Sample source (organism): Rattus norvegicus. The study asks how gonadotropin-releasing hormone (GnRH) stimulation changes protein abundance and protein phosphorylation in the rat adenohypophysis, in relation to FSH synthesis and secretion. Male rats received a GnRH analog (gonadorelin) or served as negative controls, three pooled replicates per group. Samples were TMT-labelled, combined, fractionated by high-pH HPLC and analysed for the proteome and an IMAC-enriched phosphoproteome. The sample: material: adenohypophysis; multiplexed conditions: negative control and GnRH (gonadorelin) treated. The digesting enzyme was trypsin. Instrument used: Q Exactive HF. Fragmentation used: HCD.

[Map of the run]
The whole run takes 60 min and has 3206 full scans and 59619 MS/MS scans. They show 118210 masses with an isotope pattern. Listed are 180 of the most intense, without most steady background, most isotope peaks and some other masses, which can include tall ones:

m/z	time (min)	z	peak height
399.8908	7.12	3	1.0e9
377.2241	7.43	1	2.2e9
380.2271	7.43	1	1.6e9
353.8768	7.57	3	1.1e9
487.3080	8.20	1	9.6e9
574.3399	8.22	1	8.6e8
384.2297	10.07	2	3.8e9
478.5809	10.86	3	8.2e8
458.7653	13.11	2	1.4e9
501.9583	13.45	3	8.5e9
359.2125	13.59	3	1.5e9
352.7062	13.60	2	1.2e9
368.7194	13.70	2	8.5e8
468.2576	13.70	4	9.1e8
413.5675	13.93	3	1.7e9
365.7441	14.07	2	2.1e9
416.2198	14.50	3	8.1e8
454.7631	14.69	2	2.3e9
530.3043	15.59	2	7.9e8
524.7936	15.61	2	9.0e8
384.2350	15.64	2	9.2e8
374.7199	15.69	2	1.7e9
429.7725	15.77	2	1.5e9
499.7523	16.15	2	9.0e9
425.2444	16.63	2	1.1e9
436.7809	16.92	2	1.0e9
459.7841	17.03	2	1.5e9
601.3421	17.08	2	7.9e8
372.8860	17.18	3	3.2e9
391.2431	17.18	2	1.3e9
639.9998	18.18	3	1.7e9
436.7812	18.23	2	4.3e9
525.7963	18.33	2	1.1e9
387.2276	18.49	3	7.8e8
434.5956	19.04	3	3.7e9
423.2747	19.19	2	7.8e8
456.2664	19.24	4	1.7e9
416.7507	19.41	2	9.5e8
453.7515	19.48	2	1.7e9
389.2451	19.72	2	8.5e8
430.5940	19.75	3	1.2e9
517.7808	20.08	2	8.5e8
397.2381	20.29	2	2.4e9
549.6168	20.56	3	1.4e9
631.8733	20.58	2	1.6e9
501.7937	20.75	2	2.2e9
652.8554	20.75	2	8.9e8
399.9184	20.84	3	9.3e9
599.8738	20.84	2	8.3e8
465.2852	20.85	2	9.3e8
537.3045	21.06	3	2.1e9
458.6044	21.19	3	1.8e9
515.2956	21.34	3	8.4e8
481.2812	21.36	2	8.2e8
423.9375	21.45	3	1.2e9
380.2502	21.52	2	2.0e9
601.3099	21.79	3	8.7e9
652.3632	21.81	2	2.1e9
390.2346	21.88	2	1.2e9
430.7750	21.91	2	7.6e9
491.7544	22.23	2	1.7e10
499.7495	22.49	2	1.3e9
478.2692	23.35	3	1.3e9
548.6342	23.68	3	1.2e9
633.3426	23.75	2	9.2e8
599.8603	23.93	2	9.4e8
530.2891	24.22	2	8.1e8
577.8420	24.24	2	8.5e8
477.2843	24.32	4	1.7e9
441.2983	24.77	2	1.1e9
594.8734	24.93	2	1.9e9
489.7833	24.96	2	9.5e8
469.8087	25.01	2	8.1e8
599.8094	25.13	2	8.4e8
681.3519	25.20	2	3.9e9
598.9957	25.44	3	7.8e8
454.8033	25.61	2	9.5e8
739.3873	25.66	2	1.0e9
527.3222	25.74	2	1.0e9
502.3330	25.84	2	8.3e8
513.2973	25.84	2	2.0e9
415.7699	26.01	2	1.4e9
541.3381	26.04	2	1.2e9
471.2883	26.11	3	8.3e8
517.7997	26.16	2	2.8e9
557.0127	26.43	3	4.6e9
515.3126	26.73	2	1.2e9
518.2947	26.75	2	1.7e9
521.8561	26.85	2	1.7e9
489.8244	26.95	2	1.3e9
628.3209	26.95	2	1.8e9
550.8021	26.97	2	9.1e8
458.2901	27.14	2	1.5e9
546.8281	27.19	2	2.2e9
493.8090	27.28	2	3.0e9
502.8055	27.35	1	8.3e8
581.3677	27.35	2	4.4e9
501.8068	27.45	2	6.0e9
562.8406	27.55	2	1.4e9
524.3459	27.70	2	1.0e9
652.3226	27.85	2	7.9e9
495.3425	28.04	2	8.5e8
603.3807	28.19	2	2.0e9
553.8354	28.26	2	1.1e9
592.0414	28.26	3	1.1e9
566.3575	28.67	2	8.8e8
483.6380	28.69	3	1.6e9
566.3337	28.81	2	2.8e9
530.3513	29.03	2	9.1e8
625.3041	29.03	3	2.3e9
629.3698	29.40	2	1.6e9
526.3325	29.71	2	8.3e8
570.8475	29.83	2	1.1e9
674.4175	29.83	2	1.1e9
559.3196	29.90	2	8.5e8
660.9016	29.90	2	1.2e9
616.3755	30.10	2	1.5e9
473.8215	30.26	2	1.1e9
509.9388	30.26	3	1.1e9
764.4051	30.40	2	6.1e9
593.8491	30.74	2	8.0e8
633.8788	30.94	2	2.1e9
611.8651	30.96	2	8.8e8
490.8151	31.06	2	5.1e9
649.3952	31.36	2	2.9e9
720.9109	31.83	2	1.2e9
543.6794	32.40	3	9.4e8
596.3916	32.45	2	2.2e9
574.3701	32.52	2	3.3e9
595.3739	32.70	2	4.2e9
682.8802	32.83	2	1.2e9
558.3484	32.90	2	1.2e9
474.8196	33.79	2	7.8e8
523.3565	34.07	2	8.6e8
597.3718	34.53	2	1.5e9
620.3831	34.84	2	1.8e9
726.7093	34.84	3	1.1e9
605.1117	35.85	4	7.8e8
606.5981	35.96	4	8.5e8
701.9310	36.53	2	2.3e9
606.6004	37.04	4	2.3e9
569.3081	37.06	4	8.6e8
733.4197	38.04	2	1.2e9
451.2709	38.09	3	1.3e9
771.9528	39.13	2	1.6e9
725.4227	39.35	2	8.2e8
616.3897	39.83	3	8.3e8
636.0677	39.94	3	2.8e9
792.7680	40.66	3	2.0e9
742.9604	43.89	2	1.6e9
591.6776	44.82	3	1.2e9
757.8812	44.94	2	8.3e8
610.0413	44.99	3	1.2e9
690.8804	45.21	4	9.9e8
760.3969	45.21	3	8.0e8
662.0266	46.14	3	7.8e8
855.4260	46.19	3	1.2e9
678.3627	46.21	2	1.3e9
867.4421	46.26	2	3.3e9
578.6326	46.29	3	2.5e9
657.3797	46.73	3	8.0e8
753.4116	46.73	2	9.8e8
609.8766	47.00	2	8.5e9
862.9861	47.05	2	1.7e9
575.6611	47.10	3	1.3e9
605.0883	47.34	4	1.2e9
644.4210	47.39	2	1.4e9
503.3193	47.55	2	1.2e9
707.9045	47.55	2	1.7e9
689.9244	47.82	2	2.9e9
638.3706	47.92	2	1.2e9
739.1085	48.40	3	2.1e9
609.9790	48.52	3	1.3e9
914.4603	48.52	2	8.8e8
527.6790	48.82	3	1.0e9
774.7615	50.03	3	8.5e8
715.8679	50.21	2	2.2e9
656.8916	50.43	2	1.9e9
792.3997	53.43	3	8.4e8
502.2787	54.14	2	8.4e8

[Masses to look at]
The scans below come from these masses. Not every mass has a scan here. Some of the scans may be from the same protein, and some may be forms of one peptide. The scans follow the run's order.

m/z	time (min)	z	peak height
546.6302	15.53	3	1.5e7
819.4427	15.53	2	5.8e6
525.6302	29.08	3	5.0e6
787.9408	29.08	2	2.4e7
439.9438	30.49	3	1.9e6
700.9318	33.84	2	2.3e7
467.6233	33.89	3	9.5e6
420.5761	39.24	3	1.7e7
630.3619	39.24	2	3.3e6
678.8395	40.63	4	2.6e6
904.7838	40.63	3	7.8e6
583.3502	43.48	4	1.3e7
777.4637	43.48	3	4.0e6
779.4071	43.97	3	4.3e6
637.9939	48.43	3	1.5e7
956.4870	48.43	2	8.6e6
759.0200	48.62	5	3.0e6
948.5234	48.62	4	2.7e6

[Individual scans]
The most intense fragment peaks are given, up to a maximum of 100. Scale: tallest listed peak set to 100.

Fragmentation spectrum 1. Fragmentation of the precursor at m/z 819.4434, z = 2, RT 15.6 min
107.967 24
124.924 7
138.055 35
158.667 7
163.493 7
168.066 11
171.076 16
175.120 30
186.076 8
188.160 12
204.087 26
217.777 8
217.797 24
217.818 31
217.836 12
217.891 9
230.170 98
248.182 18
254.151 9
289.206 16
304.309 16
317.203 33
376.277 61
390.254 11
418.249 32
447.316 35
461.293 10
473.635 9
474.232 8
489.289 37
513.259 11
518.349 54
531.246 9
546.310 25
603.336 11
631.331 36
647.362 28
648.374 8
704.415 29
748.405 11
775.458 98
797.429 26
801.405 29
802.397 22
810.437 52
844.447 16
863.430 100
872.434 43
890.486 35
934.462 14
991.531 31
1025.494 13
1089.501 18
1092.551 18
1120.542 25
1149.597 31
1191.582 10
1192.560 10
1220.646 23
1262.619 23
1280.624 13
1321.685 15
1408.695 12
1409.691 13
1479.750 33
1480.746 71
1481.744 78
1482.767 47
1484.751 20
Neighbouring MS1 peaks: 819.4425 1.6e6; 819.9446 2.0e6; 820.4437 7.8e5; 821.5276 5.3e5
Assignment: [TMT6plex]-STAGTTDAGEAAK[TMT6plex] 0.99
Protein: MAP7 domain-containing protein 2 (Map7d2, D4A4L4)
Labelled peaks: 376.28 = y1+, 447.32 = y2+, 518.35 = y3+, 704.42 = y5+, 775.46 = y6+, 890.49 = y7+, 991.53 = y8+, 1149.60 = y10+, 1220.65 = y11+, 1321.69 = y12+, 317.20 = b1+, 418.25 = b2+, 489.29 = b3+, 546.31 = b4+, 647.36 = b5+, 748.41 = b6+, 863.43 = b7+, 934.46 = b8+, 1120.54 = b10+, 1191.58 = b11+, 1262.62 = b12+, 289.21 = a1+, 390.25 = a2+, 461.29 = a3+, 810.44 = precursor-H2O++, 230.17 = cleaved tag

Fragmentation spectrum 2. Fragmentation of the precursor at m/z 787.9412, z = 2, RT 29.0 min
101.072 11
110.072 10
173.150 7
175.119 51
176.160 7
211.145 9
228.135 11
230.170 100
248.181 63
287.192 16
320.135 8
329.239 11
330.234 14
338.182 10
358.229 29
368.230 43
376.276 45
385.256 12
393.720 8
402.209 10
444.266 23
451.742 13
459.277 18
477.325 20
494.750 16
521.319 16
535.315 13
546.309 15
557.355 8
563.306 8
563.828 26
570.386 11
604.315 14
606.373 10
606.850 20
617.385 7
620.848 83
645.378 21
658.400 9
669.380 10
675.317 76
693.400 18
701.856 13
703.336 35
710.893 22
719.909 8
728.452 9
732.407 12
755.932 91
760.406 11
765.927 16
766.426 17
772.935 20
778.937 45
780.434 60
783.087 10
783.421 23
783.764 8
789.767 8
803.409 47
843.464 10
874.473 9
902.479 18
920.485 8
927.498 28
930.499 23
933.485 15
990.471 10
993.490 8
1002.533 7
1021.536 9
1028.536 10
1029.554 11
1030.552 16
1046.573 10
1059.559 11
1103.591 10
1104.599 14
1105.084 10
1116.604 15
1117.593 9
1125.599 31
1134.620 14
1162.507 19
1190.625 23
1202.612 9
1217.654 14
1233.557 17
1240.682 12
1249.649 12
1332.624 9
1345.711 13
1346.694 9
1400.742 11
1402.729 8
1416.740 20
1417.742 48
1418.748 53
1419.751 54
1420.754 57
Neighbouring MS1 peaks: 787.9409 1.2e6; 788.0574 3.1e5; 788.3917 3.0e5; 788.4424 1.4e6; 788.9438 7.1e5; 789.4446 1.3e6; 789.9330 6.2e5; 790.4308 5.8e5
Assignment: [TMT6plex]-GATSVSSGGLGSPLR 0.99
Protein: MAP7 domain-containing protein 2 (Map7d2, D4A4L4)
Labelled peaks: 175.12 = y1+, 385.26 = y3+, 843.46 = y9+, 930.50 = y10+, 1116.60 = y12+, 1217.65 = y13+, 287.19 = b1+, 358.23 = b2+, 459.28 = b3+, 546.31 = b4+, 645.38 = b5+, 732.41 = b6+, 933.49 = b9+, 1046.57 = b10+, 1103.59 = b11+, 1190.63 = b12+, 368.23 = y3-NH3+, 330.23 = a2+, 617.39 = a5+, 778.94 = precursor-H2O++, 228.14 = GGL internal, 230.17 = cleaved tag, 1104.60 = b11+ iso1

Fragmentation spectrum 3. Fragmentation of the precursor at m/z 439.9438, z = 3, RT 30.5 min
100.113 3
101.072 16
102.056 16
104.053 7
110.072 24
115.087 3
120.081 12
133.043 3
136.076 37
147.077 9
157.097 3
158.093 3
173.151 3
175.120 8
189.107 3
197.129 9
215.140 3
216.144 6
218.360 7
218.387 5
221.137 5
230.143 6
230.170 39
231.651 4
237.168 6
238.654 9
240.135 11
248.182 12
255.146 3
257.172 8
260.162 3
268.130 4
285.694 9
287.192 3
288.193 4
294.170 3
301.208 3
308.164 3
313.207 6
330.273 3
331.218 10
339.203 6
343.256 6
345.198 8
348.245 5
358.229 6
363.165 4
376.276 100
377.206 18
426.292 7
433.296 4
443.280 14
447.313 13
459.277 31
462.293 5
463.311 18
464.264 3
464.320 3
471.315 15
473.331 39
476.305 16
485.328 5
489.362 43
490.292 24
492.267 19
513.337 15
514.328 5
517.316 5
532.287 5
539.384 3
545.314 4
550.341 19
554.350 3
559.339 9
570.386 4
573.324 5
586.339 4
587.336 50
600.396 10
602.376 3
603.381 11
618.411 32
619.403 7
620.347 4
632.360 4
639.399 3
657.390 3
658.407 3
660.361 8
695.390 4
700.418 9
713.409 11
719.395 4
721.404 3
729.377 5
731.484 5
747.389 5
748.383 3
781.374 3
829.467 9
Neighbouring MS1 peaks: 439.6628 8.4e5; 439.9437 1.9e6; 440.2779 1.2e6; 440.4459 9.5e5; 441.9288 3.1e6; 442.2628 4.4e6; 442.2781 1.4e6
Assignment: [TMT6plex]-TQQLELK[TMT6plex] 0.90; [TMT6plex]-TQQLEIK[TMT6plex] 0.05
Protein: MAP7 domain-containing protein 2 (Map7d2, D4A4L4) (or a close relative)
Labelled peaks for the leading candidate: 376.28 = y1+, 489.36 = y2+, 618.41 = y3+, 731.48 = y4+, 331.22 = b1+, 459.28 = b2+, 587.34 = b3+, 700.42 = b4+, 829.47 = b5+, 600.40 = y3-H2O+, 559.34 = a3+, 101.07 = Imm-Q, 102.06 = Imm-E, 230.17 = cleaved tag

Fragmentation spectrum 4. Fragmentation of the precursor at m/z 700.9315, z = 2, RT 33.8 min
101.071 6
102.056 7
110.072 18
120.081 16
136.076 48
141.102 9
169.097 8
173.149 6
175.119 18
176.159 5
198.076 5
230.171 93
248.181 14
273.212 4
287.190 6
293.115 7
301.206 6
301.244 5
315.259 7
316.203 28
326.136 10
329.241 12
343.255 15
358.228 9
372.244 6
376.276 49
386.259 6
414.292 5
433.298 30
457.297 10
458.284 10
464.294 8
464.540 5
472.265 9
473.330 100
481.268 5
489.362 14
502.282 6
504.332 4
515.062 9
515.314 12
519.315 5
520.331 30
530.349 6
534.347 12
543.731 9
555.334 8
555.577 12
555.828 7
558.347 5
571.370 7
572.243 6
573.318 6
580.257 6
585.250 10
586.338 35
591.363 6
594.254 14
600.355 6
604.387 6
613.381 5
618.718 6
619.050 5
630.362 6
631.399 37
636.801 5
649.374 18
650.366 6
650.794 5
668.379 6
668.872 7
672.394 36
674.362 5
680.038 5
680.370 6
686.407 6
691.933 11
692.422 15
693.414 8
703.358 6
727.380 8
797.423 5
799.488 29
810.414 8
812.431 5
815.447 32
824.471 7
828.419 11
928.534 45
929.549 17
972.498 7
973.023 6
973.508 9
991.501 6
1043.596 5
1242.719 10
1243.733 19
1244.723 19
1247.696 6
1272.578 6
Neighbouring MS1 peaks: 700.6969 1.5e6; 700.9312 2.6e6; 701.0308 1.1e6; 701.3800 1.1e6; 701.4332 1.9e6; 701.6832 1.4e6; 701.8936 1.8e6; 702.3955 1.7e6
Assignment: [TMT6plex]-GANTELLPK[TMT6plex] 0.98
Protein: D-aminoacyl-tRNA deacylase 2 (Dtd2, A6HBI1)
Labelled peaks: 376.28 = y1+, 473.33 = y2+, 287.19 = b1+, 358.23 = b2+, 472.27 = b3+, 573.32 = b4+, 815.45 = b6+, 928.53 = b7+, 797.42 = b6-H2O+, 691.93 = precursor-H2O++, 692.42 = precursor-NH3++, 102.06 = Imm-E, 230.17 = cleaved tag

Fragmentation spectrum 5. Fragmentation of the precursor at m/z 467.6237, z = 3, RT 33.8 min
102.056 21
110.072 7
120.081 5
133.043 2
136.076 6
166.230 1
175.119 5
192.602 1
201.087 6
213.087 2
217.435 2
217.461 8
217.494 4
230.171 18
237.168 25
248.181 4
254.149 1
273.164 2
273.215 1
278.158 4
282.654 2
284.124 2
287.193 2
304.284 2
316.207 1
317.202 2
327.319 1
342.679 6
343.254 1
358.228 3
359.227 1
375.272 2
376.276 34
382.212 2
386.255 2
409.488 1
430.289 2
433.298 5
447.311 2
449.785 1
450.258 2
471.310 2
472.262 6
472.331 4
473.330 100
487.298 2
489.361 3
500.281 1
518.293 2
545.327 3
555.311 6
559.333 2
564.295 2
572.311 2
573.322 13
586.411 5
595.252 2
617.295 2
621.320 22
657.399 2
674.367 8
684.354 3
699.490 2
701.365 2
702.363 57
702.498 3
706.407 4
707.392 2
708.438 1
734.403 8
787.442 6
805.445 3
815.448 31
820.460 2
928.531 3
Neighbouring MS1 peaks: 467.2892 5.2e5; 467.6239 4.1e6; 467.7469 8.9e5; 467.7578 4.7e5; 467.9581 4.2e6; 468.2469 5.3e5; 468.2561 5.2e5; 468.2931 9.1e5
The same neutral mass as scan 4, at another charge and at about the same time. The peaks in common include scan 4's b1+, b2+, b4+, b6+, b7+, y1+ and y2+.
Assignment: [TMT6plex]-GANTELLPK[TMT6plex] 0.99
Protein: D-aminoacyl-tRNA deacylase 2 (Dtd2, A6HBI1)
Labelled peaks: 376.28 = y1+, 473.33 = y2+, 237.17 = y2++, 586.41 = y3+, 287.19 = b1+, 358.23 = b2+, 573.32 = b4+, 702.36 = b5+, 815.45 = b6+, 928.53 = b7+, 555.31 = b4-H2O+, 684.35 = b5-H2O+, 545.33 = a4+, 674.37 = a5+, 102.06 = Imm-E, 230.17 = cleaved tag

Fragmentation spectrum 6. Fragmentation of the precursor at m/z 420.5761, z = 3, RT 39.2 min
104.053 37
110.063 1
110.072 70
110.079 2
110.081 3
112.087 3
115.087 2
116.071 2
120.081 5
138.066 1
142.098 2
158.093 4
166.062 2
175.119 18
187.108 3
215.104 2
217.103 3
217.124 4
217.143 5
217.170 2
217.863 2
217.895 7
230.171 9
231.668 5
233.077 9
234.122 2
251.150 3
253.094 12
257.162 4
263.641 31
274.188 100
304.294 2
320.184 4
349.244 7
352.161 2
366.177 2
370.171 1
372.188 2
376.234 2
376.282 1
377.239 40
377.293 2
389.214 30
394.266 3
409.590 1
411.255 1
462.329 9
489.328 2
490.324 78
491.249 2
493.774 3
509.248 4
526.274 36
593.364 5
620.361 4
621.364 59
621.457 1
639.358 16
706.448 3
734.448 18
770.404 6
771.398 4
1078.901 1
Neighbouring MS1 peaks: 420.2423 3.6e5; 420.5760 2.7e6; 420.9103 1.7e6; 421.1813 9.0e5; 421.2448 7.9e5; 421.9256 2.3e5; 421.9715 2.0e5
Assignment: [TMT6plex]-FIMLHDVR 0.99
Protein: Trafficking protein particle complex 2 (Trappc2, Q5BJL8)
Labelled peaks: 175.12 = y1+, 274.19 = y2+, 389.21 = y3+, 526.27 = y4+, 263.64 = y4++, 639.36 = y5+, 320.18 = y5++, 770.40 = y6+, 377.24 = b1+, 490.32 = b2+, 621.36 = b3+, 734.45 = b4+, 493.77 = b6++, 158.09 = y1-NH3+, 257.16 = y2-NH3+, 372.19 = y3-NH3+, 509.25 = y4-NH3+, 349.24 = a1+, 462.33 = a2+, 593.36 = a3+, 706.45 = a4+, 187.11 = DV-CO internal, 215.10 = DV internal, 251.15 = LH internal, 253.09 = HD internal, 352.16 = HDV internal, 366.18 = LHD internal, 104.05 = Imm-M, 110.07 = Imm-H, 112.09 = Imm-R-NH3, 120.08 = Imm-F, 230.17 = cleaved tag

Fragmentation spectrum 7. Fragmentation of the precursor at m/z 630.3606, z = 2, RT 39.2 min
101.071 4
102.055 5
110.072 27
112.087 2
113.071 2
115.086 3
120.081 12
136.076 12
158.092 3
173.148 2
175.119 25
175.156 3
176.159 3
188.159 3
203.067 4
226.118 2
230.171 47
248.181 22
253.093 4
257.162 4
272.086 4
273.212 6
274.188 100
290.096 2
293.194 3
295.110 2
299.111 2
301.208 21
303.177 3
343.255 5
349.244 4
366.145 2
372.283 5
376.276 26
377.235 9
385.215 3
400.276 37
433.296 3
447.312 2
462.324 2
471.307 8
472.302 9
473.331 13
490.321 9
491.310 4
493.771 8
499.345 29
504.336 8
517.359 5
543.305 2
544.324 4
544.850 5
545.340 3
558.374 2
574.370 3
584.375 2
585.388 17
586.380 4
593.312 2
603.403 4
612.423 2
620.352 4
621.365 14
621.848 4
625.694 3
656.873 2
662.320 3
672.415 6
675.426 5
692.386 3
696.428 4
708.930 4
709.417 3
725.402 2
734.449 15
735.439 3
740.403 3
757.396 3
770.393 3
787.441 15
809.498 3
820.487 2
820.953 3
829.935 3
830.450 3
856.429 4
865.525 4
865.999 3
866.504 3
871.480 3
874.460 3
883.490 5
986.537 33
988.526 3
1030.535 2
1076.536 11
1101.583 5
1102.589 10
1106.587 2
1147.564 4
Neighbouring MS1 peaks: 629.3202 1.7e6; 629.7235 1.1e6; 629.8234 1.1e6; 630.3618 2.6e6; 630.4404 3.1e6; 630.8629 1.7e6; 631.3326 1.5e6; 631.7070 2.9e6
Same neutral mass as scan 6, in a different charge state and at about the same time. Recurring here: that scan's b1+, b2+, b3+, b4+, b6++, y1+, y2+ and y6+.
Assignment: [TMT6plex]-FIMLHDVR 0.95
Protein: Trafficking protein particle complex 2 (Trappc2, Q5BJL8)
Labelled peaks: 175.12 = y1+, 274.19 = y2+, 770.39 = y6+, 883.49 = y7+, 377.24 = b1+, 490.32 = b2+, 621.37 = b3+, 734.45 = b4+, 986.54 = b6+, 493.77 = b6++, 543.31 = b7++, 158.09 = y1-NH3+, 257.16 = y2-NH3+, 349.24 = a1+, 462.32 = a2+, 621.85 = precursor-NH3++, 110.07 = Imm-H, 112.09 = Imm-R-NH3, 120.08 = Imm-F, 230.17 = cleaved tag

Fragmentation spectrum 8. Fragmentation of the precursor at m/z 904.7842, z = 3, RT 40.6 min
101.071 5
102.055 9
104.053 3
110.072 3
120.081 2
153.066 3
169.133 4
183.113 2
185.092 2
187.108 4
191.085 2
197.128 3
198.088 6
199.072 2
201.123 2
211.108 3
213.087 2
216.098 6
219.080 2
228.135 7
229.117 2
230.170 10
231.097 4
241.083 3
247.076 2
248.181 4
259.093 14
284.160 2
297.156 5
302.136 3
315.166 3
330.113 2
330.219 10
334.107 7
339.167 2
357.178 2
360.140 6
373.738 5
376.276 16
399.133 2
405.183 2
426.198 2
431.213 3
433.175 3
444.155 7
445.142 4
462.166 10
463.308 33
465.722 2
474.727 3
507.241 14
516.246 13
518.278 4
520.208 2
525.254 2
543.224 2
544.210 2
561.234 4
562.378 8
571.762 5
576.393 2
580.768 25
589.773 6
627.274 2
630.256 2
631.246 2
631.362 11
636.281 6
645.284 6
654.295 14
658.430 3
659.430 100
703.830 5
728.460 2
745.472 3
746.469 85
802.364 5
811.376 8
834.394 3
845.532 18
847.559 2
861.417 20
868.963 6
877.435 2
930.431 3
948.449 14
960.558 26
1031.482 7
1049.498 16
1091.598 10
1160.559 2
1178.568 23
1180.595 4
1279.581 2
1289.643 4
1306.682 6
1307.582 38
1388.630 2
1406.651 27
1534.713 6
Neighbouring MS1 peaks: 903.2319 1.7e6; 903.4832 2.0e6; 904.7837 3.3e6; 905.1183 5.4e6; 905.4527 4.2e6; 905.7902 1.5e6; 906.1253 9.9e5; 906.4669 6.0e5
Assignment: [TMT6plex]-SNSLDDSTEEVQSMDVSPVSK[TMT6plex] 0.99
Protein: MAP7 domain-containing protein 2 (Map7d2, D4A4L4)
Labelled peaks: 376.28 = y1+, 463.31 = y2+, 562.38 = y3+, 659.43 = y4+, 330.22 = y4++, 746.47 = y5+, 373.74 = y5++, 845.53 = y6+, 960.56 = y7+, 1091.60 = y8+, 1306.68 = y10+, 518.28 = b3+, 631.36 = b4+, 861.42 = b6+, 948.45 = b7+, 1049.50 = b8+, 1307.58 = b10+, 1406.65 = b11+, 1534.71 = b12+, 930.43 = b7-H2O+, 1031.48 = b8-H2O+, 1388.63 = b11-H2O+, 1279.58 = a10+, 169.13 = PV-CO internal, 183.11 = SL-H2O internal, 185.09 = SP internal, 187.11 = VS internal, 191.09 = SM-CO internal, 197.13 = PV internal, 198.09 = QS-H2O internal, 201.12 = SL internal, 213.09 = TE-H2O internal, 216.10 = QS internal, 219.08 = SM internal, 228.14 = VQ internal, 229.12 = LD internal, 231.10 = TE internal, 241.08 = EE-H2O internal, 247.08 = MD internal, 259.09 = EE internal, 284.16 = VSP internal, 297.16 = NSL-H2O internal, 302.14 = DVS internal, 315.17 = NSL internal, 334.11 = SMD internal, 339.17 = EVQ-H2O internal, 357.18 = EVQ internal, 360.14 = TEE internal, 433.18 = SMDV internal, 462.17 = QSMD internal, 101.07 = Imm-Q, 102.06 = Imm-E, 104.05 = Imm-M, 230.17 = cleaved tag

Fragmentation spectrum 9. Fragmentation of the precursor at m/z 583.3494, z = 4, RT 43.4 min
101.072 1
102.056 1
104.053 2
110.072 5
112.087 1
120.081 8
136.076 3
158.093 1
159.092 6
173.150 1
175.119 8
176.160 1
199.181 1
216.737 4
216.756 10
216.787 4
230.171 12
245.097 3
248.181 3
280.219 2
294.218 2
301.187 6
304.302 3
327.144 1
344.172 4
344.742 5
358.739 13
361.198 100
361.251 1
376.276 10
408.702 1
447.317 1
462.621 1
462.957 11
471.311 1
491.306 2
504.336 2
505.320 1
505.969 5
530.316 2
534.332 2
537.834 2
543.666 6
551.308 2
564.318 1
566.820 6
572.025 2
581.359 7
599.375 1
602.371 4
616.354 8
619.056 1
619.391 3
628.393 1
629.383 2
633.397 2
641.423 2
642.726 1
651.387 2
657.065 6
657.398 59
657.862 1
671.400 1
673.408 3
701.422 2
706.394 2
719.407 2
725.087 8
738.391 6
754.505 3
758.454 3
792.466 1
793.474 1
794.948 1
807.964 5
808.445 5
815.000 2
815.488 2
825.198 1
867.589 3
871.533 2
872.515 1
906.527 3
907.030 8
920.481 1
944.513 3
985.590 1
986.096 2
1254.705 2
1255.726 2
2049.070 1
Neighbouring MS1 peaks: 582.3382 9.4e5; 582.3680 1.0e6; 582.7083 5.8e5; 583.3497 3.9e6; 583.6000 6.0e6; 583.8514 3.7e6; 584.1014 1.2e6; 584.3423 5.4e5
Assignment: [TMT6plex]-K[TMT6plex]EPTK[TMT6plex]DELLLDWR 0.99
Protein: Ubiquitin carboxyl-terminal hydrolase 19 (Usp19, Q6J1Y9)
Labelled peaks: 175.12 = y1+, 361.20 = y2+, 815.49 = y6+, 944.51 = y7+, 807.96 = y11++, 294.22 = b1++, 358.74 = b2++, 462.96 = b6+++, 758.45 = b7++, 505.97 = b7+++, 815.00 = b8++, 543.67 = b8+++, 871.53 = b9++, 581.36 = b9+++, 619.06 = b10+++, 985.59 = b11++, 657.40 = b11+++, 158.09 = y1-NH3+, 344.17 = y2-NH3+, 102.06 = Imm-E, 112.09 = Imm-R-NH3, 159.09 = Imm-W, 230.17 = cleaved tag, 619.39 = b10+++ iso1, 986.10 = b11++ iso1

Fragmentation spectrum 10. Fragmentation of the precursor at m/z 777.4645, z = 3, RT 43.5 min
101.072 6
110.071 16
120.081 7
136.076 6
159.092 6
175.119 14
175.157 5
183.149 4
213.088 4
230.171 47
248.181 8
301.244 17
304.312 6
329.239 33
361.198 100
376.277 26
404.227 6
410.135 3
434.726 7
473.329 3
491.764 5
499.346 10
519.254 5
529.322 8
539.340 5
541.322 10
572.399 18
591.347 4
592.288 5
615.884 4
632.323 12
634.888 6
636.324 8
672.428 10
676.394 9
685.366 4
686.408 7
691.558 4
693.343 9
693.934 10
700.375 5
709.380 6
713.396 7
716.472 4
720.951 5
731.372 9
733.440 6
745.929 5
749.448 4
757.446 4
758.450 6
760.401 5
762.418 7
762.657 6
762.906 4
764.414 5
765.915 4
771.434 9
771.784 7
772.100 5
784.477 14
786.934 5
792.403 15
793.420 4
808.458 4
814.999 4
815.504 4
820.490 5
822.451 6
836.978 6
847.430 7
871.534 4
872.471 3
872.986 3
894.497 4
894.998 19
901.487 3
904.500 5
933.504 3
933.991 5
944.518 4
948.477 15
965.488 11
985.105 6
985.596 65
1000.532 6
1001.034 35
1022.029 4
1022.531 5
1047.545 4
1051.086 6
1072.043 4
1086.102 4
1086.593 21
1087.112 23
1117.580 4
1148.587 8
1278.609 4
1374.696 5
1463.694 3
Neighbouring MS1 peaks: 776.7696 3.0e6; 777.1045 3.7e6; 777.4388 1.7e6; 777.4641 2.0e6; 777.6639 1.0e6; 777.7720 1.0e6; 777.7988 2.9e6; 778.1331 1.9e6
Same neutral mass as scan 9, in a different charge state and at about the same time. Recurring here: scan 9's b7++, b8++, b9++, b11++, y1+, y2+ and y7+.
Assignment: [TMT6plex]-K[TMT6plex]EPTK[TMT6plex]DELLLDWR 0.99
Protein: Ubiquitin carboxyl-terminal hydrolase 19 (Usp19, Q6J1Y9)
Labelled peaks: 175.12 = y1+, 361.20 = y2+, 944.52 = y7+, 872.47 = y12++, 716.47 = b2+, 693.93 = b6++, 758.45 = b7++, 815.00 = b8++, 871.53 = b9++, 985.60 = b11++, 685.37 = y5-NH3+, 749.45 = b7-H2O++, 771.78 = precursor-NH3+++, 159.09 = Imm-W, 230.17 = cleaved tag, 815.50 = b8++ iso1

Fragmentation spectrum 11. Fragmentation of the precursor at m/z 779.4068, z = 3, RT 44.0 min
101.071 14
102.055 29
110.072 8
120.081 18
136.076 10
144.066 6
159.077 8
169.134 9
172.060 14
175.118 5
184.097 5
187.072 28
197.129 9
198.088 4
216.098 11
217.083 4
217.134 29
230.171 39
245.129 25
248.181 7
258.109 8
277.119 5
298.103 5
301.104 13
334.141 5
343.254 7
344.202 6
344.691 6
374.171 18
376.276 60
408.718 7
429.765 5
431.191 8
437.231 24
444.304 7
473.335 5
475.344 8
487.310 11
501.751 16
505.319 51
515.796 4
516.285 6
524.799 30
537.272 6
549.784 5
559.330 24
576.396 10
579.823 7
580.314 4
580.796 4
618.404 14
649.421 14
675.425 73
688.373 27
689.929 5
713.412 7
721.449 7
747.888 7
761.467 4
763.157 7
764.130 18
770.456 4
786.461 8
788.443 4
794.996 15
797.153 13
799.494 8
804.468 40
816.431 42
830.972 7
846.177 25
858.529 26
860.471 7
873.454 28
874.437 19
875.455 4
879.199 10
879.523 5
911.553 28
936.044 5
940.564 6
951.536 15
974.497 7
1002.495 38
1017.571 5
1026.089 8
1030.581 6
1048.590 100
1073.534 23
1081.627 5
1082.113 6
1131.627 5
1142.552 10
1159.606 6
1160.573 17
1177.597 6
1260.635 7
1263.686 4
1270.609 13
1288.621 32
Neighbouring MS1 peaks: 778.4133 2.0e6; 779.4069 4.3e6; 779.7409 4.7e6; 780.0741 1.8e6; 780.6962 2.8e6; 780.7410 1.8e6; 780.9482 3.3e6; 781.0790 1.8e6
Assignment: [TMT6plex]-LTDEQGEASQPFEGLEK[TMT6plex] 0.99
Protein: Autophagy related 2B (Atg2b, F1MAF8)
Labelled peaks: 376.28 = y1+, 505.32 = y2+, 618.40 = y3+, 675.43 = y4+, 804.47 = y5+, 951.54 = y6+, 1048.59 = y7+, 524.80 = y7++, 1263.69 = y9+, 343.25 = b1+, 444.30 = b2+, 559.33 = b3+, 688.37 = b4+, 816.43 = b5+, 873.45 = b6+, 1002.50 = b7+, 1073.53 = b8+, 1160.57 = b9+, 1288.62 = b10+, 487.31 = y2-H2O+, 786.46 = y5-H2O+, 1030.58 = y7-H2O+, 515.80 = y7-H2O++, 516.29 = y7-NH3++, 579.82 = y8-H2O++, 580.31 = y8-NH3++, 1142.55 = b9-H2O+, 1270.61 = b10-H2O+, 974.50 = a7+, 1260.64 = a10+, 159.08 = AS internal, 187.07 = GE internal, 198.09 = SQ-H2O internal, 216.10 = SQ internal, 217.08 = TD internal, 217.13 = PF-CO internal, 245.13 = PF internal, 258.11 = EQ internal, 277.12 = FE internal, 334.14 = FEG internal, 374.17 = PFE internal, 431.19 = PFEG internal, 101.07 = Imm-Q, 102.06 = Imm-E, 120.08 = Imm-F, 230.17 = cleaved tag

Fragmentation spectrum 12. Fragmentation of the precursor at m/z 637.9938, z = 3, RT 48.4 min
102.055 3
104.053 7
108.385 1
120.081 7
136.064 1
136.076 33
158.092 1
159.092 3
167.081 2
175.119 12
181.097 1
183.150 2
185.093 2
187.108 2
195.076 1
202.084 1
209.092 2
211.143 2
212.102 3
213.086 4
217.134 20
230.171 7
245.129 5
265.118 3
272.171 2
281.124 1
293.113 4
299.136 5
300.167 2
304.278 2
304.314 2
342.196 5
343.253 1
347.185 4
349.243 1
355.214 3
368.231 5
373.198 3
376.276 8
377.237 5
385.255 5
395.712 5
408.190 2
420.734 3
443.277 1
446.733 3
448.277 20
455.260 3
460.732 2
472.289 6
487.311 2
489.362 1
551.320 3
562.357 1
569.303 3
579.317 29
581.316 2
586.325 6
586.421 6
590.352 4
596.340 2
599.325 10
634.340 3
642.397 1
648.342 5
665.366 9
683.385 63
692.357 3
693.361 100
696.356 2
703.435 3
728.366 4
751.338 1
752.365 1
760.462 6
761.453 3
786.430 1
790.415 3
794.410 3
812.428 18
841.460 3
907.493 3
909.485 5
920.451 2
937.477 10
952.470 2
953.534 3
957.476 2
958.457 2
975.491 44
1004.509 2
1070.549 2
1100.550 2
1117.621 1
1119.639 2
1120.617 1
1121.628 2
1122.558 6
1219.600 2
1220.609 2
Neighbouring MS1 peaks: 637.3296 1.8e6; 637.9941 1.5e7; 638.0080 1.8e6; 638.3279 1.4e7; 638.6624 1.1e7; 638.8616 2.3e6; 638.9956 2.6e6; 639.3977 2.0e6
Assignment: [TMT6plex]-FAMNPFYEPNSPIR 0.99
Protein: Trafficking protein particle complex 2 (Trappc2, Q5BJL8)
Labelled peaks: 175.12 = y1+, 385.26 = y3+, 472.29 = y4+, 683.39 = y6+, 342.20 = y6++, 812.43 = y7+, 975.49 = y8+, 1122.56 = y9+, 377.24 = b1+, 448.28 = b2+, 579.32 = b3+, 693.36 = b4+, 790.42 = b5+, 937.48 = b6+, 1100.55 = b7+, 158.09 = y1-NH3+, 368.23 = y3-NH3+, 455.26 = y4-NH3+, 569.30 = y5-NH3+, 794.41 = y7-H2O+, 957.48 = y8-H2O+, 958.46 = y8-NH3+, 920.45 = b6-NH3+, 349.24 = a1+, 551.32 = a3+, 665.37 = a4+, 909.49 = a6+, 167.08 = SP-H2O internal, 183.15 = PI-CO internal, 185.09 = SP internal, 202.08 = NS internal, 211.14 = PI internal, 212.10 = NP internal, 217.13 = PF-CO internal, 245.13 = PF internal, 265.12 = YE-CO internal, 281.12 = PNS-H2O internal, 293.11 = YE internal, 299.14 = PNS internal, 408.19 = PFY internal, 102.06 = Imm-E, 104.05 = Imm-M, 120.08 = Imm-F, 136.08 = Imm-Y, 230.17 = cleaved tag

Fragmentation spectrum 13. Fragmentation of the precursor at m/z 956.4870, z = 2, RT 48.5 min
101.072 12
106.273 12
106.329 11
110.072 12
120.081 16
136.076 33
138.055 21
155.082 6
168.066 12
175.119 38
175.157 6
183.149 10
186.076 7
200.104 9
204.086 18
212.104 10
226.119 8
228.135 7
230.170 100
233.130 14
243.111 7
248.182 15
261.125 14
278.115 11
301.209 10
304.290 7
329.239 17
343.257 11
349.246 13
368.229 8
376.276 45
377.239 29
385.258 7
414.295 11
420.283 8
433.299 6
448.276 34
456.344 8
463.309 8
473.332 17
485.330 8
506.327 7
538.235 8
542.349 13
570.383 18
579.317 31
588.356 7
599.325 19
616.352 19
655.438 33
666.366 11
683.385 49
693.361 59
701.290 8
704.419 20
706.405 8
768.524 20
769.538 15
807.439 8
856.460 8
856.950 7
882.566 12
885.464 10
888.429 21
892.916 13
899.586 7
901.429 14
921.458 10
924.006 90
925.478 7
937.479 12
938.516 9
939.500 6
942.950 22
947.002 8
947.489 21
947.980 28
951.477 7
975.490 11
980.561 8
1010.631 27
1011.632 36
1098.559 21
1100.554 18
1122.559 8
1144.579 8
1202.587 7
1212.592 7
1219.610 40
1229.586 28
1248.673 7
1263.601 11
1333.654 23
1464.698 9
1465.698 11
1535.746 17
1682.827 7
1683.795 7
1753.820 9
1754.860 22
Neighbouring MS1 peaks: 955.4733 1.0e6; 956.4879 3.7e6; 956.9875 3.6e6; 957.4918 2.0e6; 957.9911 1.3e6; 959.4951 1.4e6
The same neutral mass as scan 12, at another charge and at about the same time. Recurring here: that scan's b4+, b6+, b7+, y1+, y3+, y6+, y8+ and y9+.
Assignment: [TMT6plex]-FAMNPFYEPNSPIR 0.99
Protein: Trafficking protein particle complex 2 (Trappc2, Q5BJL8)
Labelled peaks: 175.12 = y1+, 385.26 = y3+, 683.39 = y6+, 975.49 = y8+, 1122.56 = y9+, 1219.61 = y10+, 1333.65 = y11+, 1464.70 = y12+, 1535.75 = y13+, 377.24 = b1+, 448.28 = b2+, 579.32 = b3+, 693.36 = b4+, 937.48 = b6+, 1100.55 = b7+, 1229.59 = b8+, 368.23 = y3-NH3+, 1202.59 = y10-NH3+, 349.25 = a1+, 420.28 = a2+, 947.49 = precursor-H2O++, 947.98 = precursor-NH3++, 120.08 = Imm-F, 136.08 = Imm-Y, 230.17 = cleaved tag, 1465.70 = y12+ iso1

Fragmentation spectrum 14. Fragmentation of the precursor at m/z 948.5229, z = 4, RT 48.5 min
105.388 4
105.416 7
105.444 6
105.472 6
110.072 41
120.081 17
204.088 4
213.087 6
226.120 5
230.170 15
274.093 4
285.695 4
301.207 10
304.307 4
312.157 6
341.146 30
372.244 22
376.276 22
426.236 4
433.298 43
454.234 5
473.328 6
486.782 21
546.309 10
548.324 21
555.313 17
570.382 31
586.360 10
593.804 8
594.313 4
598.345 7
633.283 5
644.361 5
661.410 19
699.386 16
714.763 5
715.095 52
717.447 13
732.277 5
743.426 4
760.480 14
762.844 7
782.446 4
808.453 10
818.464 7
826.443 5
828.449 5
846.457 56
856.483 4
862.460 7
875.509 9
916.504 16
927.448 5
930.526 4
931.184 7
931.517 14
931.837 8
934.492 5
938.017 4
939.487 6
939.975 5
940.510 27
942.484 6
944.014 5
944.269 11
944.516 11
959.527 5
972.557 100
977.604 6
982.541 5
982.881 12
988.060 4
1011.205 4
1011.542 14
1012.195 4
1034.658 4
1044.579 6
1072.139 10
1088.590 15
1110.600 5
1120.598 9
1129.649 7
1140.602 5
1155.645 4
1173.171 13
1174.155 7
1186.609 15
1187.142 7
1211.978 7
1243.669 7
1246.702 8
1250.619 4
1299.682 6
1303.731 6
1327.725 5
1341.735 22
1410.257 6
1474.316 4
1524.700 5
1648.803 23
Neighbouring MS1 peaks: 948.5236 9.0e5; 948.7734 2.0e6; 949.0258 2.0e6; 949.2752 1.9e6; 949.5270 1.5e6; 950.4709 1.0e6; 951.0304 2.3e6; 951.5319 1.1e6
Assignment: [TMT6plex]-AAPETFPQDIFSN[Deamidated]GLK[TMT6plex]PVGGPVHPDVLDGK[TMT6plex] 0.98
Protein: MAP7 domain-containing protein 2 (Map7d2, D4A4L4)
Labelled peaks: 376.28 = y1+, 433.30 = y2+, 548.32 = y3+, 661.41 = y4+, 760.48 = y5+, 875.51 = y6+, 972.56 = y7+, 486.78 = y7++, 555.31 = y8++, 808.45 = y14++, 1072.14 = y17++, 715.10 = y17+++, 1129.65 = y18++, 1173.17 = y19++, 782.45 = y19+++, 1246.70 = y20++, 982.54 = y24+++, 301.21 = b1+, 372.24 = b2+, 598.35 = b4+, 699.39 = b5+, 846.46 = b6+, 1299.68 = b10+, 1648.80 = b13+, 1088.59 = b16++, 1243.67 = b20++, 1341.74 = b22++, 1410.26 = b23++, 940.51 = b23+++, 1011.21 = b25+++, 546.31 = y8-H2O++, 644.36 = y10-H2O++, 828.45 = b6-H2O+, 818.46 = a6+, 944.01 = precursor-H2O++++, 944.27 = precursor-NH3++++, 213.09 = PD internal, 226.12 = PQ internal, 312.16 = PDV internal, 341.15 = PQD internal, 110.07 = Imm-H, 120.08 = Imm-F, 230.17 = cleaved tag, 944.52 = precursor-NH3++++ iso1, 982.88 = y24+++ iso1, 1011.54 = b25+++ iso1

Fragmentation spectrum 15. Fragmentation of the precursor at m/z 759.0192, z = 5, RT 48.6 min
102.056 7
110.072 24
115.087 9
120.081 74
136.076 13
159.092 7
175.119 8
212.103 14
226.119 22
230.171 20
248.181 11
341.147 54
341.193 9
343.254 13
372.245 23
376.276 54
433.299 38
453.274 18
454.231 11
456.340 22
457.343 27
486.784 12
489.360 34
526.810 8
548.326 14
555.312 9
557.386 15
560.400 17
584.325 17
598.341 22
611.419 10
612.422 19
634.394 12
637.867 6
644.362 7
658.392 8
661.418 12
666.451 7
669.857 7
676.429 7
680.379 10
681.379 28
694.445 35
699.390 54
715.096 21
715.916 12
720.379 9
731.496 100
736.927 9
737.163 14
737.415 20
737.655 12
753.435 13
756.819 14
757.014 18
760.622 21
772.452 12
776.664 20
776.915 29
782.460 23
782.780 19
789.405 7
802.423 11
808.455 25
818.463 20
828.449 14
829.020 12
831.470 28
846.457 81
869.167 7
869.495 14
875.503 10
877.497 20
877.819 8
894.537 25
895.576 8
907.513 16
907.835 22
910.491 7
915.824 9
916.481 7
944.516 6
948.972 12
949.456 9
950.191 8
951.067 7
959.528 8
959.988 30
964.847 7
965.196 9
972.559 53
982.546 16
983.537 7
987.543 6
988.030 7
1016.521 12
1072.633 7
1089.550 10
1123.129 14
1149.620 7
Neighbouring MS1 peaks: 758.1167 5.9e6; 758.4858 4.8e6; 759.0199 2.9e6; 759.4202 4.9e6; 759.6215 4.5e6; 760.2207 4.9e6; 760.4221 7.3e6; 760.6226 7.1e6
The same neutral mass as scan 14, at another charge and at about the same time. The peaks in common include scan 14's y3+, y6+, y7+, y7++, y8++, y14++, y17+++ and y24+++.
Assignment: [TMT6plex]-AAPETFPQDIFSN[Deamidated]GLK[TMT6plex]PVGGPVHPDVLDGK[TMT6plex] 0.85
Protein: MAP7 domain-containing protein 2 (Map7d2, D4A4L4)
Labelled peaks: 376.28 = y1+, 433.30 = y2+, 548.33 = y3+, 875.50 = y6+, 972.56 = y7+, 486.78 = y7++, 555.31 = y8++, 808.46 = y14++, 658.39 = y15+++, 715.10 = y17+++, 753.44 = y18+++, 831.47 = y20+++, 869.17 = y21+++, 907.51 = y22+++, 950.19 = y23+++, 982.55 = y24+++, 372.25 = b2+, 598.34 = b4+, 699.39 = b5+, 846.46 = b6+, 644.36 = y10-H2O++, 681.38 = b5-H2O+, 828.45 = b6-H2O+, 818.46 = a6+, 212.10 = GGP internal, 341.15 = PQD internal, 454.23 = PQDI internal, 102.06 = Imm-E, 110.07 = Imm-H, 120.08 = Imm-F, 230.17 = cleaved tag, 869.50 = y21+++ iso1

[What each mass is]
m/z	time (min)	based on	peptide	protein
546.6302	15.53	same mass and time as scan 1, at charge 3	[TMT6plex]-STAGTTDAGEAAK[TMT6plex]	Map7d2
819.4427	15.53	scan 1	[TMT6plex]-STAGTTDAGEAAK[TMT6plex]	Map7d2
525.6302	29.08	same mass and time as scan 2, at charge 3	[TMT6plex]-GATSVSSGGLGSPLR	Map7d2
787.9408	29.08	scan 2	[TMT6plex]-GATSVSSGGLGSPLR	Map7d2
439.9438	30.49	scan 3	[TMT6plex]-TQQLELK[TMT6plex]	Map7d2 (or a close relative)
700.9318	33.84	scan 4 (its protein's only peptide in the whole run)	[TMT6plex]-GANTELLPK[TMT6plex]	Dtd2 (rests on one peptide)
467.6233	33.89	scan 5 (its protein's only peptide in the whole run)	[TMT6plex]-GANTELLPK[TMT6plex]	Dtd2 (rests on one peptide)
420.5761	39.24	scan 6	[TMT6plex]-FIMLHDVR	Trappc2
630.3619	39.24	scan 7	[TMT6plex]-FIMLHDVR	Trappc2
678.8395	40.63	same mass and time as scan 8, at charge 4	[TMT6plex]-SNSLDDSTEEVQSMDVSPVSK[TMT6plex]	Map7d2
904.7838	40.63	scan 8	[TMT6plex]-SNSLDDSTEEVQSMDVSPVSK[TMT6plex]	Map7d2
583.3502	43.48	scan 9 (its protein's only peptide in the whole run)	[TMT6plex]-K[TMT6plex]EPTK[TMT6plex]DELLLDWR	Usp19 (rests on one peptide)
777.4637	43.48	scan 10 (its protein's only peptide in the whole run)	[TMT6plex]-K[TMT6plex]EPTK[TMT6plex]DELLLDWR	Usp19 (rests on one peptide)
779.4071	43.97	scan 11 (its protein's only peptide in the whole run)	[TMT6plex]-LTDEQGEASQPFEGLEK[TMT6plex]	Atg2b (rests on one peptide)
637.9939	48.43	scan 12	[TMT6plex]-FAMNPFYEPNSPIR	Trappc2
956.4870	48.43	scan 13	[TMT6plex]-FAMNPFYEPNSPIR	Trappc2
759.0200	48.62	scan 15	[TMT6plex]-AAPETFPQDIFSN[Deamidated]GLK[TMT6plex]PVGGPVHPDVLDGK[TMT6plex]	Map7d2
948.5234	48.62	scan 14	[TMT6plex]-AAPETFPQDIFSN[Deamidated]GLK[TMT6plex]PVGGPVHPDVLDGK[TMT6plex]	Map7d2

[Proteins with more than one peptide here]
- Scans 1, 2, 3, 8, 14 and 15: 5 peptides of MAP7 domain-containing protein 2 (Map7d2, D4A4L4). These scans cover residues 142-148, 288-302, 423-435 and 635-685 of its 763 residues. 1 of the peptides could also come from a close relative.
- Scans 6, 7, 12 and 13: 2 peptides of Trafficking protein particle complex 2 (Trappc2, Q5BJL8). These scans cover residues 83-90 and 109-122 of its 140 residues.